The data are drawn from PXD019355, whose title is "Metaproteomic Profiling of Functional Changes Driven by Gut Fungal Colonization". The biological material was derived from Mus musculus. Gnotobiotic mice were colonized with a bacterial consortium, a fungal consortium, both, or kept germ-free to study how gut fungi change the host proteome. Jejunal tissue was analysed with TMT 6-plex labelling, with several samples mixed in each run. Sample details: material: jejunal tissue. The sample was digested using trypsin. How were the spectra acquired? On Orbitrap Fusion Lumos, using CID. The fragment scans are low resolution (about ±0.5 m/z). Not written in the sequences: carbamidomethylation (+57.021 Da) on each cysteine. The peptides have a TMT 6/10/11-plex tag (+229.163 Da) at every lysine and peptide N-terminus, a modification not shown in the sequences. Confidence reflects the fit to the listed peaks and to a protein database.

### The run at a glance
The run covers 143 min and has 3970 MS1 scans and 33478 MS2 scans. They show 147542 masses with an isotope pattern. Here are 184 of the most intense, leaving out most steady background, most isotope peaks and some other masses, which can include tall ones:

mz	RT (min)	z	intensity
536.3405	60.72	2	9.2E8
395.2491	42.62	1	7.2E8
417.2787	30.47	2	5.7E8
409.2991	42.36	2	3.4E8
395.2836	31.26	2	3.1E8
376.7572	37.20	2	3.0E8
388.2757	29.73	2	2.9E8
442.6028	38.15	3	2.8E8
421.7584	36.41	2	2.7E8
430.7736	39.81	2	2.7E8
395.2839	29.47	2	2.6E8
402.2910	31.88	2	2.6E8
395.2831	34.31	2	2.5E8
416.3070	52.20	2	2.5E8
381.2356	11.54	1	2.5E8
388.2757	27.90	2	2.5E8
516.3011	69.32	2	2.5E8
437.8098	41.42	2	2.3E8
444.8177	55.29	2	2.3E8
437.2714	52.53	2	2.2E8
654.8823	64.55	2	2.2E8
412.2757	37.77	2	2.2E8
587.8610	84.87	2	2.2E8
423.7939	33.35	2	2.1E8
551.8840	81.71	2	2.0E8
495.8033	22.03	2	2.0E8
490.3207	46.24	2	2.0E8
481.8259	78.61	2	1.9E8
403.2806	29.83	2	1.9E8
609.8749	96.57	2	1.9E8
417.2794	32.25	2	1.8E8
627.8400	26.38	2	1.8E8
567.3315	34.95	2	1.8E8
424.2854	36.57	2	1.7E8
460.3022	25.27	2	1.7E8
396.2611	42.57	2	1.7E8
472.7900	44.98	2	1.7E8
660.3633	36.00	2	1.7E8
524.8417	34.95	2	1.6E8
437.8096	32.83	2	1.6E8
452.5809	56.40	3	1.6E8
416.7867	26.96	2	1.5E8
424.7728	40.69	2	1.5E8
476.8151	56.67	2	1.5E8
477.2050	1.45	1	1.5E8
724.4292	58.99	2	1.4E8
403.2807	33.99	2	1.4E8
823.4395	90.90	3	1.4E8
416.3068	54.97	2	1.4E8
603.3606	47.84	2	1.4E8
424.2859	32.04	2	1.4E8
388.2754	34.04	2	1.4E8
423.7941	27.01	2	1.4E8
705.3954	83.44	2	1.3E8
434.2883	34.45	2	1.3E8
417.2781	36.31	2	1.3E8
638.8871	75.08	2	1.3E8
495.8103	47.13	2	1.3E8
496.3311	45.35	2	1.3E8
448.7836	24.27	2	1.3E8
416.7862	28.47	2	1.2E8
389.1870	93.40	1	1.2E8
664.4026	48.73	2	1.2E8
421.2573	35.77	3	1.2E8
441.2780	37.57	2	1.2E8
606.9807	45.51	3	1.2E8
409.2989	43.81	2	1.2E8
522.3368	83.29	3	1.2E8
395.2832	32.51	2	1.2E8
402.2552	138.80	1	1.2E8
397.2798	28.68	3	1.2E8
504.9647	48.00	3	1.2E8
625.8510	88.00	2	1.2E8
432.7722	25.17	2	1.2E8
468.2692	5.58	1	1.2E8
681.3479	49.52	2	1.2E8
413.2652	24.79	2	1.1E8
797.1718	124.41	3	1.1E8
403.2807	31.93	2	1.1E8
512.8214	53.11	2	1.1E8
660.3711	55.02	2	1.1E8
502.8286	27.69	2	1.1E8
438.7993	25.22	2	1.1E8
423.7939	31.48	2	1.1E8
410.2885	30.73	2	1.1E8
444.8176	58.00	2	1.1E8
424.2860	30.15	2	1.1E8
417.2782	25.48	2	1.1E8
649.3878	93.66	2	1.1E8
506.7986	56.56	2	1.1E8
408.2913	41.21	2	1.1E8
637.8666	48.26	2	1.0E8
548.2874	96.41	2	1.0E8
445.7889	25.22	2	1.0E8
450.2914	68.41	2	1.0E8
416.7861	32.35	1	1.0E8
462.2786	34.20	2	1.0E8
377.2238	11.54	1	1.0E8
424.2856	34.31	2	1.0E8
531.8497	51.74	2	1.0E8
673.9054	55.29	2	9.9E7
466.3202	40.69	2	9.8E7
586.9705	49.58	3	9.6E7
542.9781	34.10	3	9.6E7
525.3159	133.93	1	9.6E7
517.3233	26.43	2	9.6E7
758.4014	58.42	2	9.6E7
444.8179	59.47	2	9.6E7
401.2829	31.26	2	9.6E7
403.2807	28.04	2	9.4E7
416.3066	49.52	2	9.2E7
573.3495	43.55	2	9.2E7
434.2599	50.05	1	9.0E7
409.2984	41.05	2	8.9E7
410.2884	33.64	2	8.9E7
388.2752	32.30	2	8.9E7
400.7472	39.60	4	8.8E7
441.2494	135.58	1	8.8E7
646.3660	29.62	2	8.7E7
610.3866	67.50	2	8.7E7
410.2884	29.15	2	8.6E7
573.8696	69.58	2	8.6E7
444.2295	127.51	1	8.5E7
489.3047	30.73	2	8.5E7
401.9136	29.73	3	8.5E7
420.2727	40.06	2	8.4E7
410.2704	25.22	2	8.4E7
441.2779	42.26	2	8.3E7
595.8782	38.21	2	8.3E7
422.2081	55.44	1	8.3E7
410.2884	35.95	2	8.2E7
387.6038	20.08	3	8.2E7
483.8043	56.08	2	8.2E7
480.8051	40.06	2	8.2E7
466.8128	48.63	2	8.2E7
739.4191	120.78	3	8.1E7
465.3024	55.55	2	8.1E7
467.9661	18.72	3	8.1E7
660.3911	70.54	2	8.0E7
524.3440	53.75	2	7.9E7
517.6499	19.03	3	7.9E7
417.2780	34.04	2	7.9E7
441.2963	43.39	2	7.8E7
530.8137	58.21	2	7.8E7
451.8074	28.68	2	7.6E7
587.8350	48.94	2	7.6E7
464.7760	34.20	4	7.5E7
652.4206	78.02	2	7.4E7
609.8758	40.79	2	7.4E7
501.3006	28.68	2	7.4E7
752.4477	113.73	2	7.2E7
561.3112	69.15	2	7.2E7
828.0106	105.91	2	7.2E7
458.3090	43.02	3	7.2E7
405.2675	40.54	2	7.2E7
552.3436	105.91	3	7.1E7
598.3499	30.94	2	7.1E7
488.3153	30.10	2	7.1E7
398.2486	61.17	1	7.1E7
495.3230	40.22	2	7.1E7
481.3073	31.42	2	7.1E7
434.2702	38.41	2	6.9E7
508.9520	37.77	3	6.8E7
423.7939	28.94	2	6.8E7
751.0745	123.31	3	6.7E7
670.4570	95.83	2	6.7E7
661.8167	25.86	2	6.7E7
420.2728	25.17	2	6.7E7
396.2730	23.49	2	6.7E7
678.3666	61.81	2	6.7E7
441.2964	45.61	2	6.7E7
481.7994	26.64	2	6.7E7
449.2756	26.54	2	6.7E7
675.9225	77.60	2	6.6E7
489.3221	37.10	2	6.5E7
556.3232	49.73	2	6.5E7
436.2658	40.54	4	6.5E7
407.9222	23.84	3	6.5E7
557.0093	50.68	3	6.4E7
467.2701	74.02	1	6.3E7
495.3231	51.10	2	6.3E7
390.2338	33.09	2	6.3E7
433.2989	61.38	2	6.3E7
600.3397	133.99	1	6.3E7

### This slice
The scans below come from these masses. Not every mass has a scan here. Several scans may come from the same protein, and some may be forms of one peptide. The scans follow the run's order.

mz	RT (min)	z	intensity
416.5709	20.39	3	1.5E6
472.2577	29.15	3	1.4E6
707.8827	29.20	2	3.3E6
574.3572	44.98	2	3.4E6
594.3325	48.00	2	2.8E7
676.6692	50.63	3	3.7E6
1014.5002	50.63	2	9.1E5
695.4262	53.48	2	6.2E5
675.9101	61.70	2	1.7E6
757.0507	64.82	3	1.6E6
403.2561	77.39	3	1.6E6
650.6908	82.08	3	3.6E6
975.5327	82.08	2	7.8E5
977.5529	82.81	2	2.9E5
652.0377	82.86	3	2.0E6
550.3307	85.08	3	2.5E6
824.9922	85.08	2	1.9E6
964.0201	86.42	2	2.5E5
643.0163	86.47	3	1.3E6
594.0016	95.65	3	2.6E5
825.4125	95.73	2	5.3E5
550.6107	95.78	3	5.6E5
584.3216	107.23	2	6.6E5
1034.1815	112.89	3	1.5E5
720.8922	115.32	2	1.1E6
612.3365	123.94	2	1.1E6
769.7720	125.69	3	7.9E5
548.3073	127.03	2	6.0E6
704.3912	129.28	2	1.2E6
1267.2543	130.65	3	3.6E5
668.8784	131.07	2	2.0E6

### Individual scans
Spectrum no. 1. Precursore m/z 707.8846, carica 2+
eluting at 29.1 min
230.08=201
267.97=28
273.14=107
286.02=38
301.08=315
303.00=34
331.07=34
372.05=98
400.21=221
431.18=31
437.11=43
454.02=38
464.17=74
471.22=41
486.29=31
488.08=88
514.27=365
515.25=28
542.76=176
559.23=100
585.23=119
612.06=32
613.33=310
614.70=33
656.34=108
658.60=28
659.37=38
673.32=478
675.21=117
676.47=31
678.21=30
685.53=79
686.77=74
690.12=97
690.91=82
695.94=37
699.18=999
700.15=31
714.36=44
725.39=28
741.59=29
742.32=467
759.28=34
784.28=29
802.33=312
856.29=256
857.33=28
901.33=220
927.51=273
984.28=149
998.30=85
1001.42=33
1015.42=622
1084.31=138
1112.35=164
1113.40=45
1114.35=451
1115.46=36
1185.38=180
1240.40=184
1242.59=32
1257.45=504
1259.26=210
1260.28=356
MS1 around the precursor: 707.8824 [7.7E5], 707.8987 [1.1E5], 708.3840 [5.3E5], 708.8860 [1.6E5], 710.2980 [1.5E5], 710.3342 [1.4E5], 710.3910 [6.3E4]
Peptide: AVNVENAGQQR
P(correct): 0.99
Ion assignments:
mz,ion
699.18,precursor-H2O 2+
1015.42,y9
673.32,y6
742.32,b5
1114.35,y10
514.27,b3
301.08,b1
802.33,y7
613.33,b4
927.51,b7
856.29,b6
400.21,b2
901.33,y8
1240.40,b10
1112.35,b9
984.28,b8
585.23,a4
656.34,y6-NH3
273.14,a1
559.23,y5
372.05,a2
488.08,y4
998.30,y9-NH3
1113.40,b9 M+1
714.36,a5
471.22,y4-NH3
286.02,y2-NH3
1115.46,y10 M+1
303.00,y2
486.29,a3
431.18,y3
784.28,y7-H2O
515.25,b3 M+1
725.39,b5-NH3
857.33,b6 M+1

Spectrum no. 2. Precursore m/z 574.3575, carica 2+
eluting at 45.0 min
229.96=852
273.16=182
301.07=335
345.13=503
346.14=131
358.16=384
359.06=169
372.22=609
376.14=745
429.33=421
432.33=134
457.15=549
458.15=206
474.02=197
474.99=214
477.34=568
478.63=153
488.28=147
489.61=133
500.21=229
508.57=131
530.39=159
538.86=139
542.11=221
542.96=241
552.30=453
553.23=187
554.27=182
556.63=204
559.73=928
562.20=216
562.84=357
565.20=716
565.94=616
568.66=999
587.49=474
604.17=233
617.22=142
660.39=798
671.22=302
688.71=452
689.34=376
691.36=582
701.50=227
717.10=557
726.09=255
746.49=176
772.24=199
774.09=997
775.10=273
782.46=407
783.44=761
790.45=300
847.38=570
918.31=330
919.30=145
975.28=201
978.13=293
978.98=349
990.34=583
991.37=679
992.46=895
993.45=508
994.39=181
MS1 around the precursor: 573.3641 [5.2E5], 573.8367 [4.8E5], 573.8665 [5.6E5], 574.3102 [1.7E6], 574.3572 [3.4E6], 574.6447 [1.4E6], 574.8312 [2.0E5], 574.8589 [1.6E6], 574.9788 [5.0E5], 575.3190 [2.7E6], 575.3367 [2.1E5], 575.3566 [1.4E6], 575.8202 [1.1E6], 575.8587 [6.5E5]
Peptide: AGVDVTK
P(correct): 0.90
Ion assignments:
mz,ion
376.14,y1
565.20,precursor-H2O 2+
691.36,y4
847.38,y6
477.34,y2
457.15,b3
429.33,a3
358.16,b2
301.07,b1
671.22,b5
790.45,y5
458.15,b3 M+1
772.24,b6
273.16,a1

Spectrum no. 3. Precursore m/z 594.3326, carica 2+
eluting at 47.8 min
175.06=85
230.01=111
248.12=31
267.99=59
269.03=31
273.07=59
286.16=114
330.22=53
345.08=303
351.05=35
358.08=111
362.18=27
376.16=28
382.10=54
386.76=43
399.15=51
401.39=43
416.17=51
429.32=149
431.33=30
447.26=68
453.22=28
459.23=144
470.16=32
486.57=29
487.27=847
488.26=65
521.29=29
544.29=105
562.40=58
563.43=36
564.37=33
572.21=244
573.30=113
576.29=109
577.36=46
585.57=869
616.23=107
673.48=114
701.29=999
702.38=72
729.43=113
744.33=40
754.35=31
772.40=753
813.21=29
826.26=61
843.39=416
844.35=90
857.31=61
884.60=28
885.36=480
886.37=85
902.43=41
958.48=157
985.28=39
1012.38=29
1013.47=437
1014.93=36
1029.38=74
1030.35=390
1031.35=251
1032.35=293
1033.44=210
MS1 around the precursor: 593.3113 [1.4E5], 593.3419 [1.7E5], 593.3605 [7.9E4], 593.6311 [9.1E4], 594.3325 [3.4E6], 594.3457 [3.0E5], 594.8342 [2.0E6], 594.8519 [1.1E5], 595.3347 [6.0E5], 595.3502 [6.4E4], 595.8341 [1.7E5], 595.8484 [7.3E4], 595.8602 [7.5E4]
Peptide: DNLEALQR
P(correct): 0.99
Ion assignments:
mz,ion
701.29,b4
585.57,precursor-H2O 2+
487.27,y4
772.40,b5
885.36,b6
1013.47,b7
843.39,y7
345.08,b1
572.21,b3
459.23,b2
286.16,y2-NH3
729.43,y6
573.30,b3 M+1
616.23,y5
544.29,a3
844.35,y7 M+1
175.06,y1
886.37,b6 M+1
702.38,b4 M+1
488.26,y4 M+1
416.17,y3
399.15,y3-NH3
744.33,a5
470.16,y4-NH3
754.35,b5-H2O

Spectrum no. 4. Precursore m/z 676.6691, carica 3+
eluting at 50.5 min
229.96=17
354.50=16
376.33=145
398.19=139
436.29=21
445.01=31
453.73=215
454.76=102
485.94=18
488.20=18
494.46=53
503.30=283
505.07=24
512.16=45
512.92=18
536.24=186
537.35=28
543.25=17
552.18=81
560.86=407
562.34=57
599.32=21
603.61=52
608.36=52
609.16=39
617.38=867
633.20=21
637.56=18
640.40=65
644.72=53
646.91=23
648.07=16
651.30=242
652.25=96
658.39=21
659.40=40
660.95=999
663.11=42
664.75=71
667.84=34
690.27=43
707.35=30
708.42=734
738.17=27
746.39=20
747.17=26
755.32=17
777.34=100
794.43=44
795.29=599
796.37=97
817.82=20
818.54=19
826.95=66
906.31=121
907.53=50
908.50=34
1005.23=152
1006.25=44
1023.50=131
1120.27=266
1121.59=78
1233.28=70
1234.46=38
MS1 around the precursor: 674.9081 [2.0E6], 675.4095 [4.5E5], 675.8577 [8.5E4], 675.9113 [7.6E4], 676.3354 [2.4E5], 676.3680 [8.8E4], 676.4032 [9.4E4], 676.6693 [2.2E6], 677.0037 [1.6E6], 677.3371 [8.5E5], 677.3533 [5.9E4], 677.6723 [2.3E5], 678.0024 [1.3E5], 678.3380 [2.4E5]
Peptide: SSGTTNEVDISGDCK
P(correct): 0.99
Ion assignments:
mz,ion
660.95,b11 2+
617.38,b10 2+
708.42,y4
795.29,y5
560.86,b9 2+
503.30,b8 2+ or y7-H2O 2+
1120.27,b9
651.30,y3
453.73,b7 2+
536.24,y2
376.33,y1
398.19,y5 2+
1023.50,y7
906.31,b7
777.34,b6
796.37,y5 M+1
652.25,y3 M+1
826.95,b14 2+
608.36,b10-H2O 2+
512.16,y7 2+
690.27,y4-H2O
663.11,b5
537.35,y2 M+1
633.20,y3-H2O
817.82,b14-H2O 2+

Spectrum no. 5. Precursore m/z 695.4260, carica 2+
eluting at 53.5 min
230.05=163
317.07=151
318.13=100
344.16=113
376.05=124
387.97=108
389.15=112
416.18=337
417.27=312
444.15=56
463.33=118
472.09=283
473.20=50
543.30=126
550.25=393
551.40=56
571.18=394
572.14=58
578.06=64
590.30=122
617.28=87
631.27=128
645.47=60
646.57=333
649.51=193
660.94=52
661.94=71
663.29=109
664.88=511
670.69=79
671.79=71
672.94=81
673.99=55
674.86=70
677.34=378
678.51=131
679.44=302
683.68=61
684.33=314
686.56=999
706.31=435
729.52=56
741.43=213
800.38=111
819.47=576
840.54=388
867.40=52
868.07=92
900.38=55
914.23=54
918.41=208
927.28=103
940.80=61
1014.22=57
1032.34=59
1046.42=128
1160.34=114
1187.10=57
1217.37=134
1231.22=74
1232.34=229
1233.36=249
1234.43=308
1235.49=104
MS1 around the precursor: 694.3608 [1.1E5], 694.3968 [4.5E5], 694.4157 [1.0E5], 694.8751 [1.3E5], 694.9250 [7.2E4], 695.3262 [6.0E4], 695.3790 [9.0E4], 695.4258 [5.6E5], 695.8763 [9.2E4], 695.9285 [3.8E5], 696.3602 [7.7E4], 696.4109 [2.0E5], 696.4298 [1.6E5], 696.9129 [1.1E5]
Peptide: NQVLGVSSK
P(correct): 0.99
Ion assignments:
mz,ion
686.56,precursor-H2O 2+
819.47,y6
706.31,y5
571.18,b3
550.25,y3
840.54,b6
684.33,b4
472.09,b2
741.43,b5
918.41,y7
649.51,y4
631.27,y4-H2O
1046.42,y8
543.30,a3
376.05,y1
463.33,y2
344.16,b1
927.28,b7
572.14,b3 M+1
551.40,y3 M+1
444.15,a2
900.38,y7-H2O
473.20,b2 M+1

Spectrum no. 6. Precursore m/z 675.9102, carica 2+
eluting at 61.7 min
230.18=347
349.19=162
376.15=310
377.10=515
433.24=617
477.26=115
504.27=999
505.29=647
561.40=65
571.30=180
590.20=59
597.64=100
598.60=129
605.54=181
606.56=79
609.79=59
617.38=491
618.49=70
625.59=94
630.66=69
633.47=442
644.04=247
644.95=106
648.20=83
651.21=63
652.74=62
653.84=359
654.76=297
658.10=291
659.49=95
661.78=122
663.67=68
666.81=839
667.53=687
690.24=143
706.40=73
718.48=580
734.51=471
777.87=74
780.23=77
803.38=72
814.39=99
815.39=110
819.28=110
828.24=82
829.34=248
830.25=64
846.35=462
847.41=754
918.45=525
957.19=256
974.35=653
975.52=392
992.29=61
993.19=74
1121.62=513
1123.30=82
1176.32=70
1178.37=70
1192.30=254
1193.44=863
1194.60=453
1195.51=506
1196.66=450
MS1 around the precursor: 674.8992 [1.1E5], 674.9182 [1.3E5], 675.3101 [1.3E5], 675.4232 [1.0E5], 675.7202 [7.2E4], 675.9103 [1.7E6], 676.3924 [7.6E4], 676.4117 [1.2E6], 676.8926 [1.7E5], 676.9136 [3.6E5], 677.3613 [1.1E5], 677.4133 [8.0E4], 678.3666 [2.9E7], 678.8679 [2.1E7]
Peptide: FQQTIAGK
P(correct): 0.99
Ion assignments:
mz,ion
504.27,y3
666.81,precursor-H2O 2+
847.41,b5
974.35,y7
433.24,y2
718.48,y5
918.45,b6
377.10,b1
617.38,y4
734.51,b4
846.35,y6
633.47,b3
376.15,y1
829.34,b5-H2O or y6-NH3
605.54,a3
349.19,a1
477.26,a2
706.40,a4
618.49,y4 M+1

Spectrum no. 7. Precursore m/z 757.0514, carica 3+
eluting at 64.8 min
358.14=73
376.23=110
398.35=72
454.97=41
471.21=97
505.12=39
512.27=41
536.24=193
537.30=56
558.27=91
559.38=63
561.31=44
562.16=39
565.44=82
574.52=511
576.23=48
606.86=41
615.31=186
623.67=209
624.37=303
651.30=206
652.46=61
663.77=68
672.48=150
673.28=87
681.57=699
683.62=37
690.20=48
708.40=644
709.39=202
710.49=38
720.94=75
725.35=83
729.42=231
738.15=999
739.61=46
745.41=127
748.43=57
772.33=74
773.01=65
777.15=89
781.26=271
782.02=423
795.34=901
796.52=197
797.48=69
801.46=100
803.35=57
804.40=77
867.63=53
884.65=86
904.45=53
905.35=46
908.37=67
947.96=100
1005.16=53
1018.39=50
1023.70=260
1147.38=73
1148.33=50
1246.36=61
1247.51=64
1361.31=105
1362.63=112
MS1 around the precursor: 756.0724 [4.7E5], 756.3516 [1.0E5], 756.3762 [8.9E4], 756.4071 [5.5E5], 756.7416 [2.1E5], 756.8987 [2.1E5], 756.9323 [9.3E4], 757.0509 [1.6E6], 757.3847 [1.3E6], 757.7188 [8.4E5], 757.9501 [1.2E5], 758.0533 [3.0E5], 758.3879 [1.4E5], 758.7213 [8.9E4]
Compared with scan 4, the neutral mass is about 241.15 Da heavier. Shared peaks include that scan's y1, y2, y3, y4, y5, y5 2+ and y7 2+. Moved by the same mass, divided by the ion's charge: that scan's b5 to 904.45 (b7 here), b6 to 1018.39 (b8 here), b7 2+ to 574.52 (b9 2+ here), b9 2+ to 681.57 (b11 2+ here), b10 2+ to 738.15 (b12 2+ here).
Peptide: QLSSGTTNEVDISGDCK
P(correct): 0.99
Ion assignments:
mz,ion
738.15,b12 2+
795.34,y5
681.57,b11 2+
708.40,y4
574.52,b9 2+
781.26,b13 2+
623.67,b10 2+
651.30,y3
709.39,y4 M+1
796.52,y5 M+1
536.24,y2
615.31,b10-H2O 2+ or b10-NH3 2+
672.48,b11-H2O 2+
376.23,y1
471.21,b2
558.27,b3
725.35,y11-NH3 2+ or y11-H2O 2+
565.44,b9-H2O 2+
772.33,b13-H2O 2+
358.14,b1
398.35,y5 2+
908.37,y6
652.46,y3 M+1
803.35,b6
537.30,y2 M+1
904.45,b7
1018.39,b8
690.20,y4-H2O
512.27,y7 2+

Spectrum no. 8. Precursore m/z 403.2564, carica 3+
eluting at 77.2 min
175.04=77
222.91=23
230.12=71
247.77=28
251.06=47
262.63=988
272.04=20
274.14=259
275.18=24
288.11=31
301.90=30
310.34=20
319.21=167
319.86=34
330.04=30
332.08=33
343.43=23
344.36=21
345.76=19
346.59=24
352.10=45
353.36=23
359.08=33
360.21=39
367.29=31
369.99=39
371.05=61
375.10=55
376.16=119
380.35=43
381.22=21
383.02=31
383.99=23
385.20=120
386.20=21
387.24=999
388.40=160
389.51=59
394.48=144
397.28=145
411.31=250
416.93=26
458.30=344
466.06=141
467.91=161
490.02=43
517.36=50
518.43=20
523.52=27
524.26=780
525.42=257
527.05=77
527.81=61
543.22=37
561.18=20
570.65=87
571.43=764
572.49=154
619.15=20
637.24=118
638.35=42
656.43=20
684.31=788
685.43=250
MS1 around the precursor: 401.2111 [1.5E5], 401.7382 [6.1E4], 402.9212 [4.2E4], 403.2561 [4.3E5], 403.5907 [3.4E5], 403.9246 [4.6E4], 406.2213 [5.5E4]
Peptide: PMLLHLVR
P(correct): 0.99
Ion assignments:
mz,ion
387.24,y3
262.63,y4 2+
684.31,b4
524.26,y4
571.43,b3
458.30,b2
274.14,y2
525.42,y4 M+1
685.43,b4 M+1
411.31,b5 2+
319.21,y5 2+
467.91,b6 2+
388.40,y3 M+1
572.49,b3 M+1
397.28,precursor-H2O 3+
376.16,y6 2+
637.24,y5
175.04,y1
517.36,b7 2+
638.35,y5 M+1

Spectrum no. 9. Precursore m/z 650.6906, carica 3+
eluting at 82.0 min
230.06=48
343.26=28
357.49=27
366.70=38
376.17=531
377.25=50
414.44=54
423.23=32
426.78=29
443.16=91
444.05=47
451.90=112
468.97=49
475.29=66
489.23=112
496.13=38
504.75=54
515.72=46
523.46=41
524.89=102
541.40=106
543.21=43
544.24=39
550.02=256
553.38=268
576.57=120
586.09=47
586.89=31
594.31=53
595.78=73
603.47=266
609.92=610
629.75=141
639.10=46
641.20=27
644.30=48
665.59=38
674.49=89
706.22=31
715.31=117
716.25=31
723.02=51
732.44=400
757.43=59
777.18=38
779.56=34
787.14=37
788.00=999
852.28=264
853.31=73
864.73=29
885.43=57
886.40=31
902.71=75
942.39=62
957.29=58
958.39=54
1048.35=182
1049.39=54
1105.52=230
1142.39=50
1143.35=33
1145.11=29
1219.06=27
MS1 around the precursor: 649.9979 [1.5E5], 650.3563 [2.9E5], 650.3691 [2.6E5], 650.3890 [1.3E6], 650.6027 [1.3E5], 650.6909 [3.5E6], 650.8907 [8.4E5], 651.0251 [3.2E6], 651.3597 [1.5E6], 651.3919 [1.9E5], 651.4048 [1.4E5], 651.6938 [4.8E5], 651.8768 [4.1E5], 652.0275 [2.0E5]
Peptide: SYENEPVGIENLK
P(correct): 0.99
Ion assignments:
mz,ion
788.00,b12 2+
609.92,b9 2+
376.17,y1
732.44,y4
553.38,b8 2+
603.47,y3
852.28,b5
550.02,y8 2+
1105.52,b8
1048.35,b7
715.31,y4-NH3
451.90,y6 2+
489.23,y2
524.89,b7 2+
443.16,y6-H2O 2+ or y6-NH3 2+
674.49,b10 2+
853.31,b5 M+1
475.29,b6 2+
1049.39,b7 M+1
377.25,y1 M+1
716.25,y4-NH3 M+1

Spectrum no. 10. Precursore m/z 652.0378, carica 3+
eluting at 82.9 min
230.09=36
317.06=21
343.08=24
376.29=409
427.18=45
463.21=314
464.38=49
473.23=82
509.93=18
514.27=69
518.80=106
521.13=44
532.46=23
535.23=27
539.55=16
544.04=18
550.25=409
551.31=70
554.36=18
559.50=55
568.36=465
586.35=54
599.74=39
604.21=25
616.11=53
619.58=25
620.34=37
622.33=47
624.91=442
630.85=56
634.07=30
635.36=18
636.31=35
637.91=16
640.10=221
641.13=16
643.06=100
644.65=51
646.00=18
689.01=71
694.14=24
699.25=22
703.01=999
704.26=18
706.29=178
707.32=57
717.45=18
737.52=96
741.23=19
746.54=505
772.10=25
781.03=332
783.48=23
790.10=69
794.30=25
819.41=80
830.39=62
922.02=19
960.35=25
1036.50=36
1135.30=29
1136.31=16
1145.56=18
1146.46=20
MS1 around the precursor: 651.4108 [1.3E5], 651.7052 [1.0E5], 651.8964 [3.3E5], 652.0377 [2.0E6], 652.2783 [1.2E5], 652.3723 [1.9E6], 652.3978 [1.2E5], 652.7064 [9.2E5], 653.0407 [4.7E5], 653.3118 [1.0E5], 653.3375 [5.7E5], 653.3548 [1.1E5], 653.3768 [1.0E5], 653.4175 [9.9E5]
Against scan 5, this peptide measures about 564.25 Da heavier. Shared peaks include that scan's y1, y2, y3, y5 and y6. Moved by the same mass: that scan's b2 to 1036.50 (b8 here).
Peptide: SGFTTANQVLGVSSK
P(correct): 0.99
Ion assignments:
mz,ion
703.01,b12 2+
746.54,b13 2+
568.36,b9 2+
624.91,b10 2+
376.29,y1
550.25,y3
781.03,b14-H2O 2+
463.21,y2
706.29,y5
518.80,b8 2+
737.52,b13-H2O 2+
819.41,y6
551.31,y3 M+1
707.32,y5 M+1
464.38,y2 M+1
622.33,b4
521.13,b3
1036.50,b8
794.30,b6
604.21,b4-H2O
317.06,b1

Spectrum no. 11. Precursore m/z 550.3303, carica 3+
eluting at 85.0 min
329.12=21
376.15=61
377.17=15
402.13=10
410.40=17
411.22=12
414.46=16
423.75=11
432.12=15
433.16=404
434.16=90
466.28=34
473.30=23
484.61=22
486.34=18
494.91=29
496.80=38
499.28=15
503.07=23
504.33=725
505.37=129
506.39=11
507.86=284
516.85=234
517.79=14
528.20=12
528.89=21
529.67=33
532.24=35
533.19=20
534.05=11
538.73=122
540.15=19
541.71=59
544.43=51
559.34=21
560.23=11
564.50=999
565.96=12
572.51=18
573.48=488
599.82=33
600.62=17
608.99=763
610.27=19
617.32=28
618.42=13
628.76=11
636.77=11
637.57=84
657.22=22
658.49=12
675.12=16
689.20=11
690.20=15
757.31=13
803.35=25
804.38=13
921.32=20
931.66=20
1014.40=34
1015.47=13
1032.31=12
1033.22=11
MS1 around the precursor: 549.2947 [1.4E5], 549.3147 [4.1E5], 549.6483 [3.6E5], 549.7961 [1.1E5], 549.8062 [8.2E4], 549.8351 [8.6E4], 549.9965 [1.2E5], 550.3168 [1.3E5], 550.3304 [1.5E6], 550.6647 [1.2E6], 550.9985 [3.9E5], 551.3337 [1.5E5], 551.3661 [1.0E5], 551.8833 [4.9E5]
Against scan 6, the neutral mass is about 298.16 Da heavier. The peaks in common include that scan's y1, y2, y3 and y4.
Peptide: ALNFQQTIAGK
P(correct): 0.99
Ion assignments:
mz,ion
564.50,b8-H2O 2+
608.99,b9 2+
504.33,y3
573.48,b8 2+
433.16,y2
507.86,b7-H2O 2+
516.85,b7 2+
505.37,y3 M+1
434.16,y2 M+1
637.57,b10 2+
376.15,y1
544.43,precursor-H2O 3+
1014.40,b7-H2O
466.28,b6 2+
599.82,b9-H2O 2+
617.32,y4
803.35,b5
657.22,b4-H2O
377.17,y1 M+1
618.42,y4 M+1
1015.47,b7-H2O M+1
804.38,b5 M+1

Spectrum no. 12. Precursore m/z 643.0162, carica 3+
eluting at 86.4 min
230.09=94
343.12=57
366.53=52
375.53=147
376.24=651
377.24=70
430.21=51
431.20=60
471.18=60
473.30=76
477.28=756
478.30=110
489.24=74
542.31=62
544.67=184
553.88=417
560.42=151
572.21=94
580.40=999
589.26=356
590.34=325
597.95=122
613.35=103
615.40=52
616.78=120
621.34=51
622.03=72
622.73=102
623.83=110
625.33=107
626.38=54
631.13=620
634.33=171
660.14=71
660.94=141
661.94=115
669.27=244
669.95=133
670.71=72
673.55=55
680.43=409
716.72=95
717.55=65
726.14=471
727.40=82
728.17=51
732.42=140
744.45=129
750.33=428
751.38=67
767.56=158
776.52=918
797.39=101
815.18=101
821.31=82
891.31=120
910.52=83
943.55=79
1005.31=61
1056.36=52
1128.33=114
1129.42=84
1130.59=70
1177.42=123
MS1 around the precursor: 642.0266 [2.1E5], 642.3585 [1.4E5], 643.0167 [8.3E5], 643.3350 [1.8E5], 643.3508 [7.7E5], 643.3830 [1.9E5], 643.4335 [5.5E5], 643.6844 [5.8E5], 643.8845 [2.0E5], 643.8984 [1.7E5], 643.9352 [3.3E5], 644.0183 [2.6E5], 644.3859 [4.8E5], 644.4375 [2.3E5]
Peptide: GLSEAGFNTACLTK
P(correct): 0.99
Ion assignments:
mz,ion
580.40,b10-H2O 2+
776.52,b13 2+
477.28,y2
376.24,y1
726.14,b12 2+
750.33,y4
553.88,b9 2+
589.26,b10 2+
669.27,b11 2+ or b5-H2O
544.67,b9-H2O 2+
767.56,b13-H2O 2+
732.42,y4-H2O
744.45,b6
1177.42,b10
891.31,b7
478.30,y2 M+1
716.72,b12-H2O 2+
821.31,y5 or y13 2+
377.24,y1 M+1
751.38,y4 M+1
1005.31,b8

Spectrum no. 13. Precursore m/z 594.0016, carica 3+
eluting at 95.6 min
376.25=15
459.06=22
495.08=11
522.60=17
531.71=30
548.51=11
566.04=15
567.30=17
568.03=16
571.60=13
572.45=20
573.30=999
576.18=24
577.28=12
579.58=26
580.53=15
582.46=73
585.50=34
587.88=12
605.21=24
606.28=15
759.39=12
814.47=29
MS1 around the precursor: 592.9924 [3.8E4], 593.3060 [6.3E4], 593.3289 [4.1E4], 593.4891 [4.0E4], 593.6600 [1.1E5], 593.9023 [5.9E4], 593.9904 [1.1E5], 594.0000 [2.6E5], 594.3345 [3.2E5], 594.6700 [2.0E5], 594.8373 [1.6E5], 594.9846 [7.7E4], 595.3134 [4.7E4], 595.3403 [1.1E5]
Peptide: unidentified

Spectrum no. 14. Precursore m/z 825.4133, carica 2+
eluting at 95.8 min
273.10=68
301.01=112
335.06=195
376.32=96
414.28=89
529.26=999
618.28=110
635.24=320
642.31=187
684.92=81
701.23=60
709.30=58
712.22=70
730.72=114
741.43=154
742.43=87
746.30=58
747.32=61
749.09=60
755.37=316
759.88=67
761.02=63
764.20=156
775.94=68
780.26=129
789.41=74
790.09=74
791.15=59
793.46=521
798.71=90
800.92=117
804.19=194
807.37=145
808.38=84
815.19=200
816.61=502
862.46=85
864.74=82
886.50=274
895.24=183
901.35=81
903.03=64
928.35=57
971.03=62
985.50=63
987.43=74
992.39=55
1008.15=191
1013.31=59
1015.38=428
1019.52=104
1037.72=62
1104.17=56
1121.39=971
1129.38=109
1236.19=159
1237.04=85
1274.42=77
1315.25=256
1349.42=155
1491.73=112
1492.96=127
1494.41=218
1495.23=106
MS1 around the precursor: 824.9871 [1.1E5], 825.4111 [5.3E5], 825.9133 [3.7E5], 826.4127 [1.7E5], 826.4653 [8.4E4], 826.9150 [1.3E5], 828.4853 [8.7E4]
Peptide: ALDLLMENGECR
P(correct): 0.99
Ion assignments:
mz,ion
529.26,b3
1121.39,y9
816.61,precursor-H2O 2+
1015.38,b7
635.24,y5
755.37,b5
886.50,b6
335.06,y2
1008.15,y8
642.31,b4
895.24,y7
1236.19,y10
764.20,y6
1349.42,y11
301.01,b1
1129.38,b8
414.28,b2
1237.04,y10 M+1
987.43,a7
273.10,a1
747.32,y6-NH3
746.30,y6-H2O

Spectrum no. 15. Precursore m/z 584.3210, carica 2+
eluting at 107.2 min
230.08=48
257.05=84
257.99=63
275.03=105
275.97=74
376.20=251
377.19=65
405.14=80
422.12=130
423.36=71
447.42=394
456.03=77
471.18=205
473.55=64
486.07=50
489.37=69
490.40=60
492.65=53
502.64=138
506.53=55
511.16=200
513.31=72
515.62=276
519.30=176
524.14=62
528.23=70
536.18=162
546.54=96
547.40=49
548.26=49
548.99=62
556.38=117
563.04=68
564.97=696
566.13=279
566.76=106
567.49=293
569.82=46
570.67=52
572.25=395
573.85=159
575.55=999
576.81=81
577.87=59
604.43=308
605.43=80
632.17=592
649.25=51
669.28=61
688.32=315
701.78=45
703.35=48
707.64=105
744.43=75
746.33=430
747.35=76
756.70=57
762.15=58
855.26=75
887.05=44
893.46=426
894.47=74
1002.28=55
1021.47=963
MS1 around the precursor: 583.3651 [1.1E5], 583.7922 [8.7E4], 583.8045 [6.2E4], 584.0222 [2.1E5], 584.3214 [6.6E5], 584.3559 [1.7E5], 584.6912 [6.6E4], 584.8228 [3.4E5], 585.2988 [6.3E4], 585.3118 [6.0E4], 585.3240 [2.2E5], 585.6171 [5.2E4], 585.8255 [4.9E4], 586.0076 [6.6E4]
Peptide: AFALNFQQ
P(correct): 0.99
Ion assignments:
mz,ion
575.55,precursor-H2O 2+
1021.47,b7
632.17,b4
746.33,b5
893.46,b6
519.30,b3
536.18,y4
422.12,y3
275.03,y2
257.05,y2-H2O
405.14,y3-NH3
747.35,b5 M+1
894.47,b6 M+1
649.25,y5
703.35,y6-NH3

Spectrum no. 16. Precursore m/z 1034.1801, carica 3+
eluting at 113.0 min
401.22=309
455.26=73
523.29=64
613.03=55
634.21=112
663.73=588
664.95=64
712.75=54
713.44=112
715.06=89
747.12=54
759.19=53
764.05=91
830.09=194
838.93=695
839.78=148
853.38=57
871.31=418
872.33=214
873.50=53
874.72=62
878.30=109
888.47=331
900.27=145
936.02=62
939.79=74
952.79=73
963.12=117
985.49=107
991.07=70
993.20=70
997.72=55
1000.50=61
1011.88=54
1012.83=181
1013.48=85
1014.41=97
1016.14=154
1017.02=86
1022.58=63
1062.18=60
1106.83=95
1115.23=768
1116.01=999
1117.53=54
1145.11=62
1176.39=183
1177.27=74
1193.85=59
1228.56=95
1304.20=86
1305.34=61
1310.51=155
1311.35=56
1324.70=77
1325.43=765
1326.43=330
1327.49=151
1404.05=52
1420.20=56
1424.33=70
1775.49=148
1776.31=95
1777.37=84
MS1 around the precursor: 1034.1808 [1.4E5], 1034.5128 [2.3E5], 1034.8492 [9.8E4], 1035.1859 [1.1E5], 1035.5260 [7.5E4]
Peptide: NEELGQLYQDQEVPKPEYWGGY
P(correct): 0.99
Ion assignments:
mz,ion
1116.01,b15 2+
1325.43,y9
838.93,b12 2+
663.73,y9 2+
871.31,y7
888.47,b13 2+
1326.43,y9 M+1
872.33,y7 M+1
1176.39,b8
1310.51,b18 2+
1775.49,b13
900.27,b6
963.12,y14 2+
985.49,a7
1228.56,y8 or b17 2+
1776.31,b13 M+1
1106.83,b15-H2O 2+ or b15-NH3 2+
715.06,b4
1013.48,b7
1177.27,b8 M+1
1193.85,y18 2+
712.75,y10 2+

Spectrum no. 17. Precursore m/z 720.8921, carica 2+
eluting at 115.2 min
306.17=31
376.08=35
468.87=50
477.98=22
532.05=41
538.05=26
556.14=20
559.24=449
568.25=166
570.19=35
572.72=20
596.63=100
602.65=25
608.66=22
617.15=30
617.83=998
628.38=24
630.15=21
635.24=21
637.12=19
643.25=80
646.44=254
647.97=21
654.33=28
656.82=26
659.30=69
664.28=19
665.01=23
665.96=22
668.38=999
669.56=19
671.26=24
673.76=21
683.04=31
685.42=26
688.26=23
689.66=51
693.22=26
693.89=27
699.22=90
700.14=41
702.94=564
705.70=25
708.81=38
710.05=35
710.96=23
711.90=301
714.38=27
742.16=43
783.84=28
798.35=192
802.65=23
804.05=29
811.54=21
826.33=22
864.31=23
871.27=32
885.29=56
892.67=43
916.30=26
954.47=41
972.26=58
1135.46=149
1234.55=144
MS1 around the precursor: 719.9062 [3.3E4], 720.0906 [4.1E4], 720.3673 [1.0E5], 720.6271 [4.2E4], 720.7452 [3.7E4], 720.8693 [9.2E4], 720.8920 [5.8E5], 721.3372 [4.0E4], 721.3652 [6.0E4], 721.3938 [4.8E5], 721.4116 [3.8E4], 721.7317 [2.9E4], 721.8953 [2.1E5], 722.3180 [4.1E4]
Peptide: NLLEVSSYVTS
P(correct): 0.99
Ion assignments:
mz,ion
711.90,precursor-H2O 2+
798.35,b5
1135.46,b8
1234.55,b9
699.22,b4
643.25,y6
885.29,b6
742.16,y7
700.14,b4 M+1
570.19,b3
871.27,y8
538.05,y5-H2O
671.26,a4
556.14,y5

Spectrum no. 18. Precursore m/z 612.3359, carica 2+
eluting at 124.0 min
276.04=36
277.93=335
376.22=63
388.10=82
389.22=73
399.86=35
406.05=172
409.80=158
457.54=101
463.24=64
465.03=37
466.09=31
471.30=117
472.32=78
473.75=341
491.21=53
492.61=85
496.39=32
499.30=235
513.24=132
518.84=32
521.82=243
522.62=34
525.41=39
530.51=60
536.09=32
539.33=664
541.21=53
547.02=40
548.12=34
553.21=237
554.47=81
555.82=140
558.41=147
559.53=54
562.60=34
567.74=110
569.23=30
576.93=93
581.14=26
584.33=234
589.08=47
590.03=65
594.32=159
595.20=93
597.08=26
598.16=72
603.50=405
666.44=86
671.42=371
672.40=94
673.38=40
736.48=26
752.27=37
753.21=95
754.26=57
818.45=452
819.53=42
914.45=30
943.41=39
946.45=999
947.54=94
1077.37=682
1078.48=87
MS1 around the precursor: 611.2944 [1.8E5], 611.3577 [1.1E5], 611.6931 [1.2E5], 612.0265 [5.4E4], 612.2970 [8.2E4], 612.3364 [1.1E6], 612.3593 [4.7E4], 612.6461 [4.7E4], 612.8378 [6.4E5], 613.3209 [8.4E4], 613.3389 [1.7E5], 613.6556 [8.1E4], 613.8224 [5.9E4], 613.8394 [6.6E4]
Peptide: GLASLFQMQ
P(correct): 0.99
Ion assignments:
mz,ion
946.45,b7
1077.37,b8
818.45,b6
603.50,precursor-H2O 2+
671.42,b5
277.93,y2
553.21,y4
406.05,y3
558.41,b4
471.30,b3
753.21,y6
672.40,b5 M+1
947.54,b7 M+1
1078.48,b8 M+1
666.44,y5
388.10,y3-H2O
754.26,y6 M+1
559.53,b4 M+1
819.53,b6 M+1
536.09,y4-NH3

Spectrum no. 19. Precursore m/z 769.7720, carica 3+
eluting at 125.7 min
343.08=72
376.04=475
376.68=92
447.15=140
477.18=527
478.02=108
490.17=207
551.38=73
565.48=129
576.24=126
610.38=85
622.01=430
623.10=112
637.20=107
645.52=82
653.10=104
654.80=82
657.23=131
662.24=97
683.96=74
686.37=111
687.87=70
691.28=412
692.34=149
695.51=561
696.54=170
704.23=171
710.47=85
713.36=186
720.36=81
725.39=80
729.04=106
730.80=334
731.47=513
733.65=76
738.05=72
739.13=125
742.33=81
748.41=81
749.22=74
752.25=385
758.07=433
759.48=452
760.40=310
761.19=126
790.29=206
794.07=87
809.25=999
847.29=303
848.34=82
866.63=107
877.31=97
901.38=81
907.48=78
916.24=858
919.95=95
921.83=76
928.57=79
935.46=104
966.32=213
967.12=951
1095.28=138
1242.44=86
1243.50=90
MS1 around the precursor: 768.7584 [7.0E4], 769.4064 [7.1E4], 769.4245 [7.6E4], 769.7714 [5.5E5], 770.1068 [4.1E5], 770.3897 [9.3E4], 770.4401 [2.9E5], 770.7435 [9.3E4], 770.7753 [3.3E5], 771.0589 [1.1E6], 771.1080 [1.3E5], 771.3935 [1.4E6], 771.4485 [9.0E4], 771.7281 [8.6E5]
Relative to scan 2, the neutral mass is about 1159.59 Da heavier. The peaks in common include that scan's y1, y2, y4, y5 and y6.
Peptide: LPGISETAMIFAGVDVTK
P(correct): 0.90
Ion assignments:
mz,ion
809.25,b14 2+
916.24,b16 2+
695.51,b11 2+
477.18,y2
376.04,y1
759.48,b13 2+
622.01,b10 2+
691.28,y4
730.80,b12 2+
847.29,y6
966.32,b17 2+
790.29,y5
692.34,y4 M+1
565.48,b9 2+
576.24,y3
686.37,b11-H2O 2+
478.02,y2 M+1
866.63,b15 2+
1242.44,b10
610.38,b4
848.34,y6 M+1
901.38,y7-NH3
343.08,b1

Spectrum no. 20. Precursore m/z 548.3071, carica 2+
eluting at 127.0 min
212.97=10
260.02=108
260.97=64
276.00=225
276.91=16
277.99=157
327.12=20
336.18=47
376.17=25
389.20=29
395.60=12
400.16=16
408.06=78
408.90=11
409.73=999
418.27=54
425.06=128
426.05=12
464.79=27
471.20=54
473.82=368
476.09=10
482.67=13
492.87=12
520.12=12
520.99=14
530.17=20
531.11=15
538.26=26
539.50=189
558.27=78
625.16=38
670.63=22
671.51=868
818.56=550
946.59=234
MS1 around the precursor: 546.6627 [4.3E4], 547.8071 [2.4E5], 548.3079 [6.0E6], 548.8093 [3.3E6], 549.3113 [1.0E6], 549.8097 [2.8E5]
Relative to scan 18, the neutral mass is about 128.06 Da lighter. The peaks in common include that scan's b3, b4, b5, b6 and b7. Shifted by that mass: that scan's y3 to 277.99 (y2 here), y4 to 425.06 (y3 here), y5 to 538.26 (y4 here), y6 to 625.16 (y5 here).
Peptide: GLASLFQM
P(correct): 0.99
Ion assignments:
mz,ion
671.51,b5
818.56,b6
946.59,b7
539.50,precursor-H2O 2+
277.99,y2
425.06,y3
260.02,y2-H2O
408.06,y3-NH3
558.27,b4
471.20,b3
625.16,y5
538.26,y4
530.17,a4
426.05,y3 M+1
408.90,y3-NH3 M+1

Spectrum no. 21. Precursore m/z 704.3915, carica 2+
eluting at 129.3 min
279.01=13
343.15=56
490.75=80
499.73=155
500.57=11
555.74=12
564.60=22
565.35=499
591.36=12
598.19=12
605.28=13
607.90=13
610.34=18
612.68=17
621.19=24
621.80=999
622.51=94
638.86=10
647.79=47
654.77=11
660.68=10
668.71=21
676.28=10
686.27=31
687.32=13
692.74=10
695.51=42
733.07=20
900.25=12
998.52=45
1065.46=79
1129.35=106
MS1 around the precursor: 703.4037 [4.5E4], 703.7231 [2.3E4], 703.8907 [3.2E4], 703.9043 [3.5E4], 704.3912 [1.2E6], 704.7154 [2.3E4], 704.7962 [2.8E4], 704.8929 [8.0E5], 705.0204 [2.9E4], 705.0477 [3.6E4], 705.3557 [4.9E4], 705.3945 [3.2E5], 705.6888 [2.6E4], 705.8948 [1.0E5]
Peptide: LPGISETAMIF
P(correct): 0.80
Ion assignments:
mz,ion
1129.35,b9
1065.46,y10
343.15,b1
998.52,b8
695.51,precursor-H2O 2+
610.34,b4

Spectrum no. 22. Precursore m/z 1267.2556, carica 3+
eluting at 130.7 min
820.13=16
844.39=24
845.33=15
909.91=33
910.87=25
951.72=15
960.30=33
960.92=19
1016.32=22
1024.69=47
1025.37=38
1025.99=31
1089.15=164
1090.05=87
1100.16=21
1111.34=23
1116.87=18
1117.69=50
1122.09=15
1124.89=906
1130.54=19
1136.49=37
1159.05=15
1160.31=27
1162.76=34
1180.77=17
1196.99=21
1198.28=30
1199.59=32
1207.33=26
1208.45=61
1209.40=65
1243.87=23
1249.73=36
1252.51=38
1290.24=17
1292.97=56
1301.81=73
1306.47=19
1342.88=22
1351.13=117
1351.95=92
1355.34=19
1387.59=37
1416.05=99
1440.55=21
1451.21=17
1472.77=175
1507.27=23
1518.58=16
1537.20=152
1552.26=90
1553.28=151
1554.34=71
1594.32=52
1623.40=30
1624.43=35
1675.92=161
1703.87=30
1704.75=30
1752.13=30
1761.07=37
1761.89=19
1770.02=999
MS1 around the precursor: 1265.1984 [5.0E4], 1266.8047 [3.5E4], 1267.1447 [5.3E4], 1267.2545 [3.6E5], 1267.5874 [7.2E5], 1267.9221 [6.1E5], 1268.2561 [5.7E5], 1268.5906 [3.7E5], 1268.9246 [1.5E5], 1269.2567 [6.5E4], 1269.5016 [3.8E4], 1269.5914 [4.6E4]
Peptide: GSDWLGDQDAIHYMTEQAPASVVELENYGMPF
P(correct): 0.90
Ion assignments:
mz,ion
1124.89,b18 2+
1089.15,b17 2+
1537.20,b26 2+
1351.13,b23 2+
1416.05,b24 2+
1301.81,b22 2+
1387.59,b11
909.91,b14 2+
1703.87,b29 2+
1207.33,y21 2+
844.39,b13 2+

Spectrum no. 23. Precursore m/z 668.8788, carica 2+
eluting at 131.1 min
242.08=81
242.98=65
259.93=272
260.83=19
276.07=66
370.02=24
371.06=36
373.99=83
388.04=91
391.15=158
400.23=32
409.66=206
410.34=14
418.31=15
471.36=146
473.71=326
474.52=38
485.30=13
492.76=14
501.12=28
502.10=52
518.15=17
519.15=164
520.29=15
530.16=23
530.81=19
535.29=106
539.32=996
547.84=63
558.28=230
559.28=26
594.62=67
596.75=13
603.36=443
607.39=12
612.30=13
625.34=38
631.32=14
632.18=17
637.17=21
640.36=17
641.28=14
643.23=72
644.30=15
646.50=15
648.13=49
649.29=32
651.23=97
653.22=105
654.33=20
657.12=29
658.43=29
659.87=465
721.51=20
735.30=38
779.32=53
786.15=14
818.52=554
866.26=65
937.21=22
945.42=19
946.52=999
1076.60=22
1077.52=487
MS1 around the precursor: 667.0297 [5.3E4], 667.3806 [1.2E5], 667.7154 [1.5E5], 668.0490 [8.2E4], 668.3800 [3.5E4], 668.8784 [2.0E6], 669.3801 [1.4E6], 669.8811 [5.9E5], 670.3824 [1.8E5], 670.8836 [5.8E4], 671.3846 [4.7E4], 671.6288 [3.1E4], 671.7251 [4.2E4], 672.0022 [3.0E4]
Compared with scan 18, this peptide measures about 113.09 Da heavier. The peaks in common include that scan's b3, b4, b6, b7 and b8. Shifted by that mass: scan 18's y2 to 391.15 (y3 here), y3 to 519.15 (y4 here), y5 to 779.32 (y6 here), y6 to 866.26 (y7 here).
Peptide: GLASLFQMQL
P(correct): 0.99
Ion assignments:
mz,ion
946.52,b7
818.52,b6
1077.52,b8
659.87,precursor-H2O 2+
259.93,y2
558.28,b4
519.15,y4
391.15,y3
471.36,b3
653.22,b5-H2O
373.99,y3-NH3
242.08,y2-H2O
866.26,y7
779.32,y6
502.10,y4-NH3
400.23,b2
501.12,y4-H2O
559.28,b4 M+1
530.16,a4
654.33,b5-H2O M+1
520.29,y4 M+1

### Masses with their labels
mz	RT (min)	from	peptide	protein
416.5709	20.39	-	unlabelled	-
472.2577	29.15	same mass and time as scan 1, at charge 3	AVNVENAGQQR	Mttp
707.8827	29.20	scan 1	AVNVENAGQQR	Mttp
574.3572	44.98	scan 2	AGVDVTK	Sdha
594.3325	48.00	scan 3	DNLEALQR	Mttp
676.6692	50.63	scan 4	SSGTTNEVDISGDCK	Mttp
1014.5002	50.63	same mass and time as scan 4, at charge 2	SSGTTNEVDISGDCK	Mttp
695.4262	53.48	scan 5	NQVLGVSSK	Mttp
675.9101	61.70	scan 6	FQQTIAGK	Mttp
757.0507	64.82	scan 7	QLSSGTTNEVDISGDCK	Mttp
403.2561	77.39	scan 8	PMLLHLVR	Mttp
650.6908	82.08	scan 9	SYENEPVGIENLK	Mttp
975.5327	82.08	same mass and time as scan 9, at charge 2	SYENEPVGIENLK	Mttp
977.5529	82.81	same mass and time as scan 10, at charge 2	SGFTTANQVLGVSSK	Mttp
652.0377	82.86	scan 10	SGFTTANQVLGVSSK	Mttp
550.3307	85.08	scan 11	ALNFQQTIAGK	Mttp
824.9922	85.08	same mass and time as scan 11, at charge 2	ALNFQQTIAGK	Mttp
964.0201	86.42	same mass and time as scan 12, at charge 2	GLSEAGFNTACLTK	Sdha
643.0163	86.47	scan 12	GLSEAGFNTACLTK	Sdha
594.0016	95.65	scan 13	unlabelled	-
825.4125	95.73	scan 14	ALDLLMENGECR	Sdha
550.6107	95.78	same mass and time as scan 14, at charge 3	ALDLLMENGECR	Sdha
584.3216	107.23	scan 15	AFALNFQQ	Mttp
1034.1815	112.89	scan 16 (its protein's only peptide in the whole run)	NEELGQLYQDQEVPKPEYWGGY	Pnpo (rests on one peptide)
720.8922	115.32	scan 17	NLLEVSSYVTS	Glod5
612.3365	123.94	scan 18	GLASLFQMQ	Mttp
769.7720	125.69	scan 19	LPGISETAMIFAGVDVTK	Sdha
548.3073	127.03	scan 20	GLASLFQM	Mttp
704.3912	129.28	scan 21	LPGISETAMIF (uncertain)	Sdha, if the peptide is right
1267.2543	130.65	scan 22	GSDWLGDQDAIHYMTEQAPASVVELENYGMPF	Sdha
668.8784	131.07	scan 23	GLASLFQMQL	Mttp

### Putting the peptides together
- Scans 1, 3, 4, 5, 6, 7, 8, 9, 10, 11, 15, 18, 20 and 23: 14 peptides of Microsomal triglyceride transfer protein large subunit (Mttp, O08601). These scans cover residues 86-96, 114-129, 137-149, 151-175, 199-213 and 237-249 of its 894 residues.
- Scans 2, 12, 14, 19 and 22: 5 peptides of Succinate dehydrogenase [ubiquinone] flavoprotein subunit, mitochondrial (Sdha, Q8K2B3). These scans cover residues 79-92, 129-160, 221-232 and 380-397 of its 664 residues. Scan 21 may belong here too.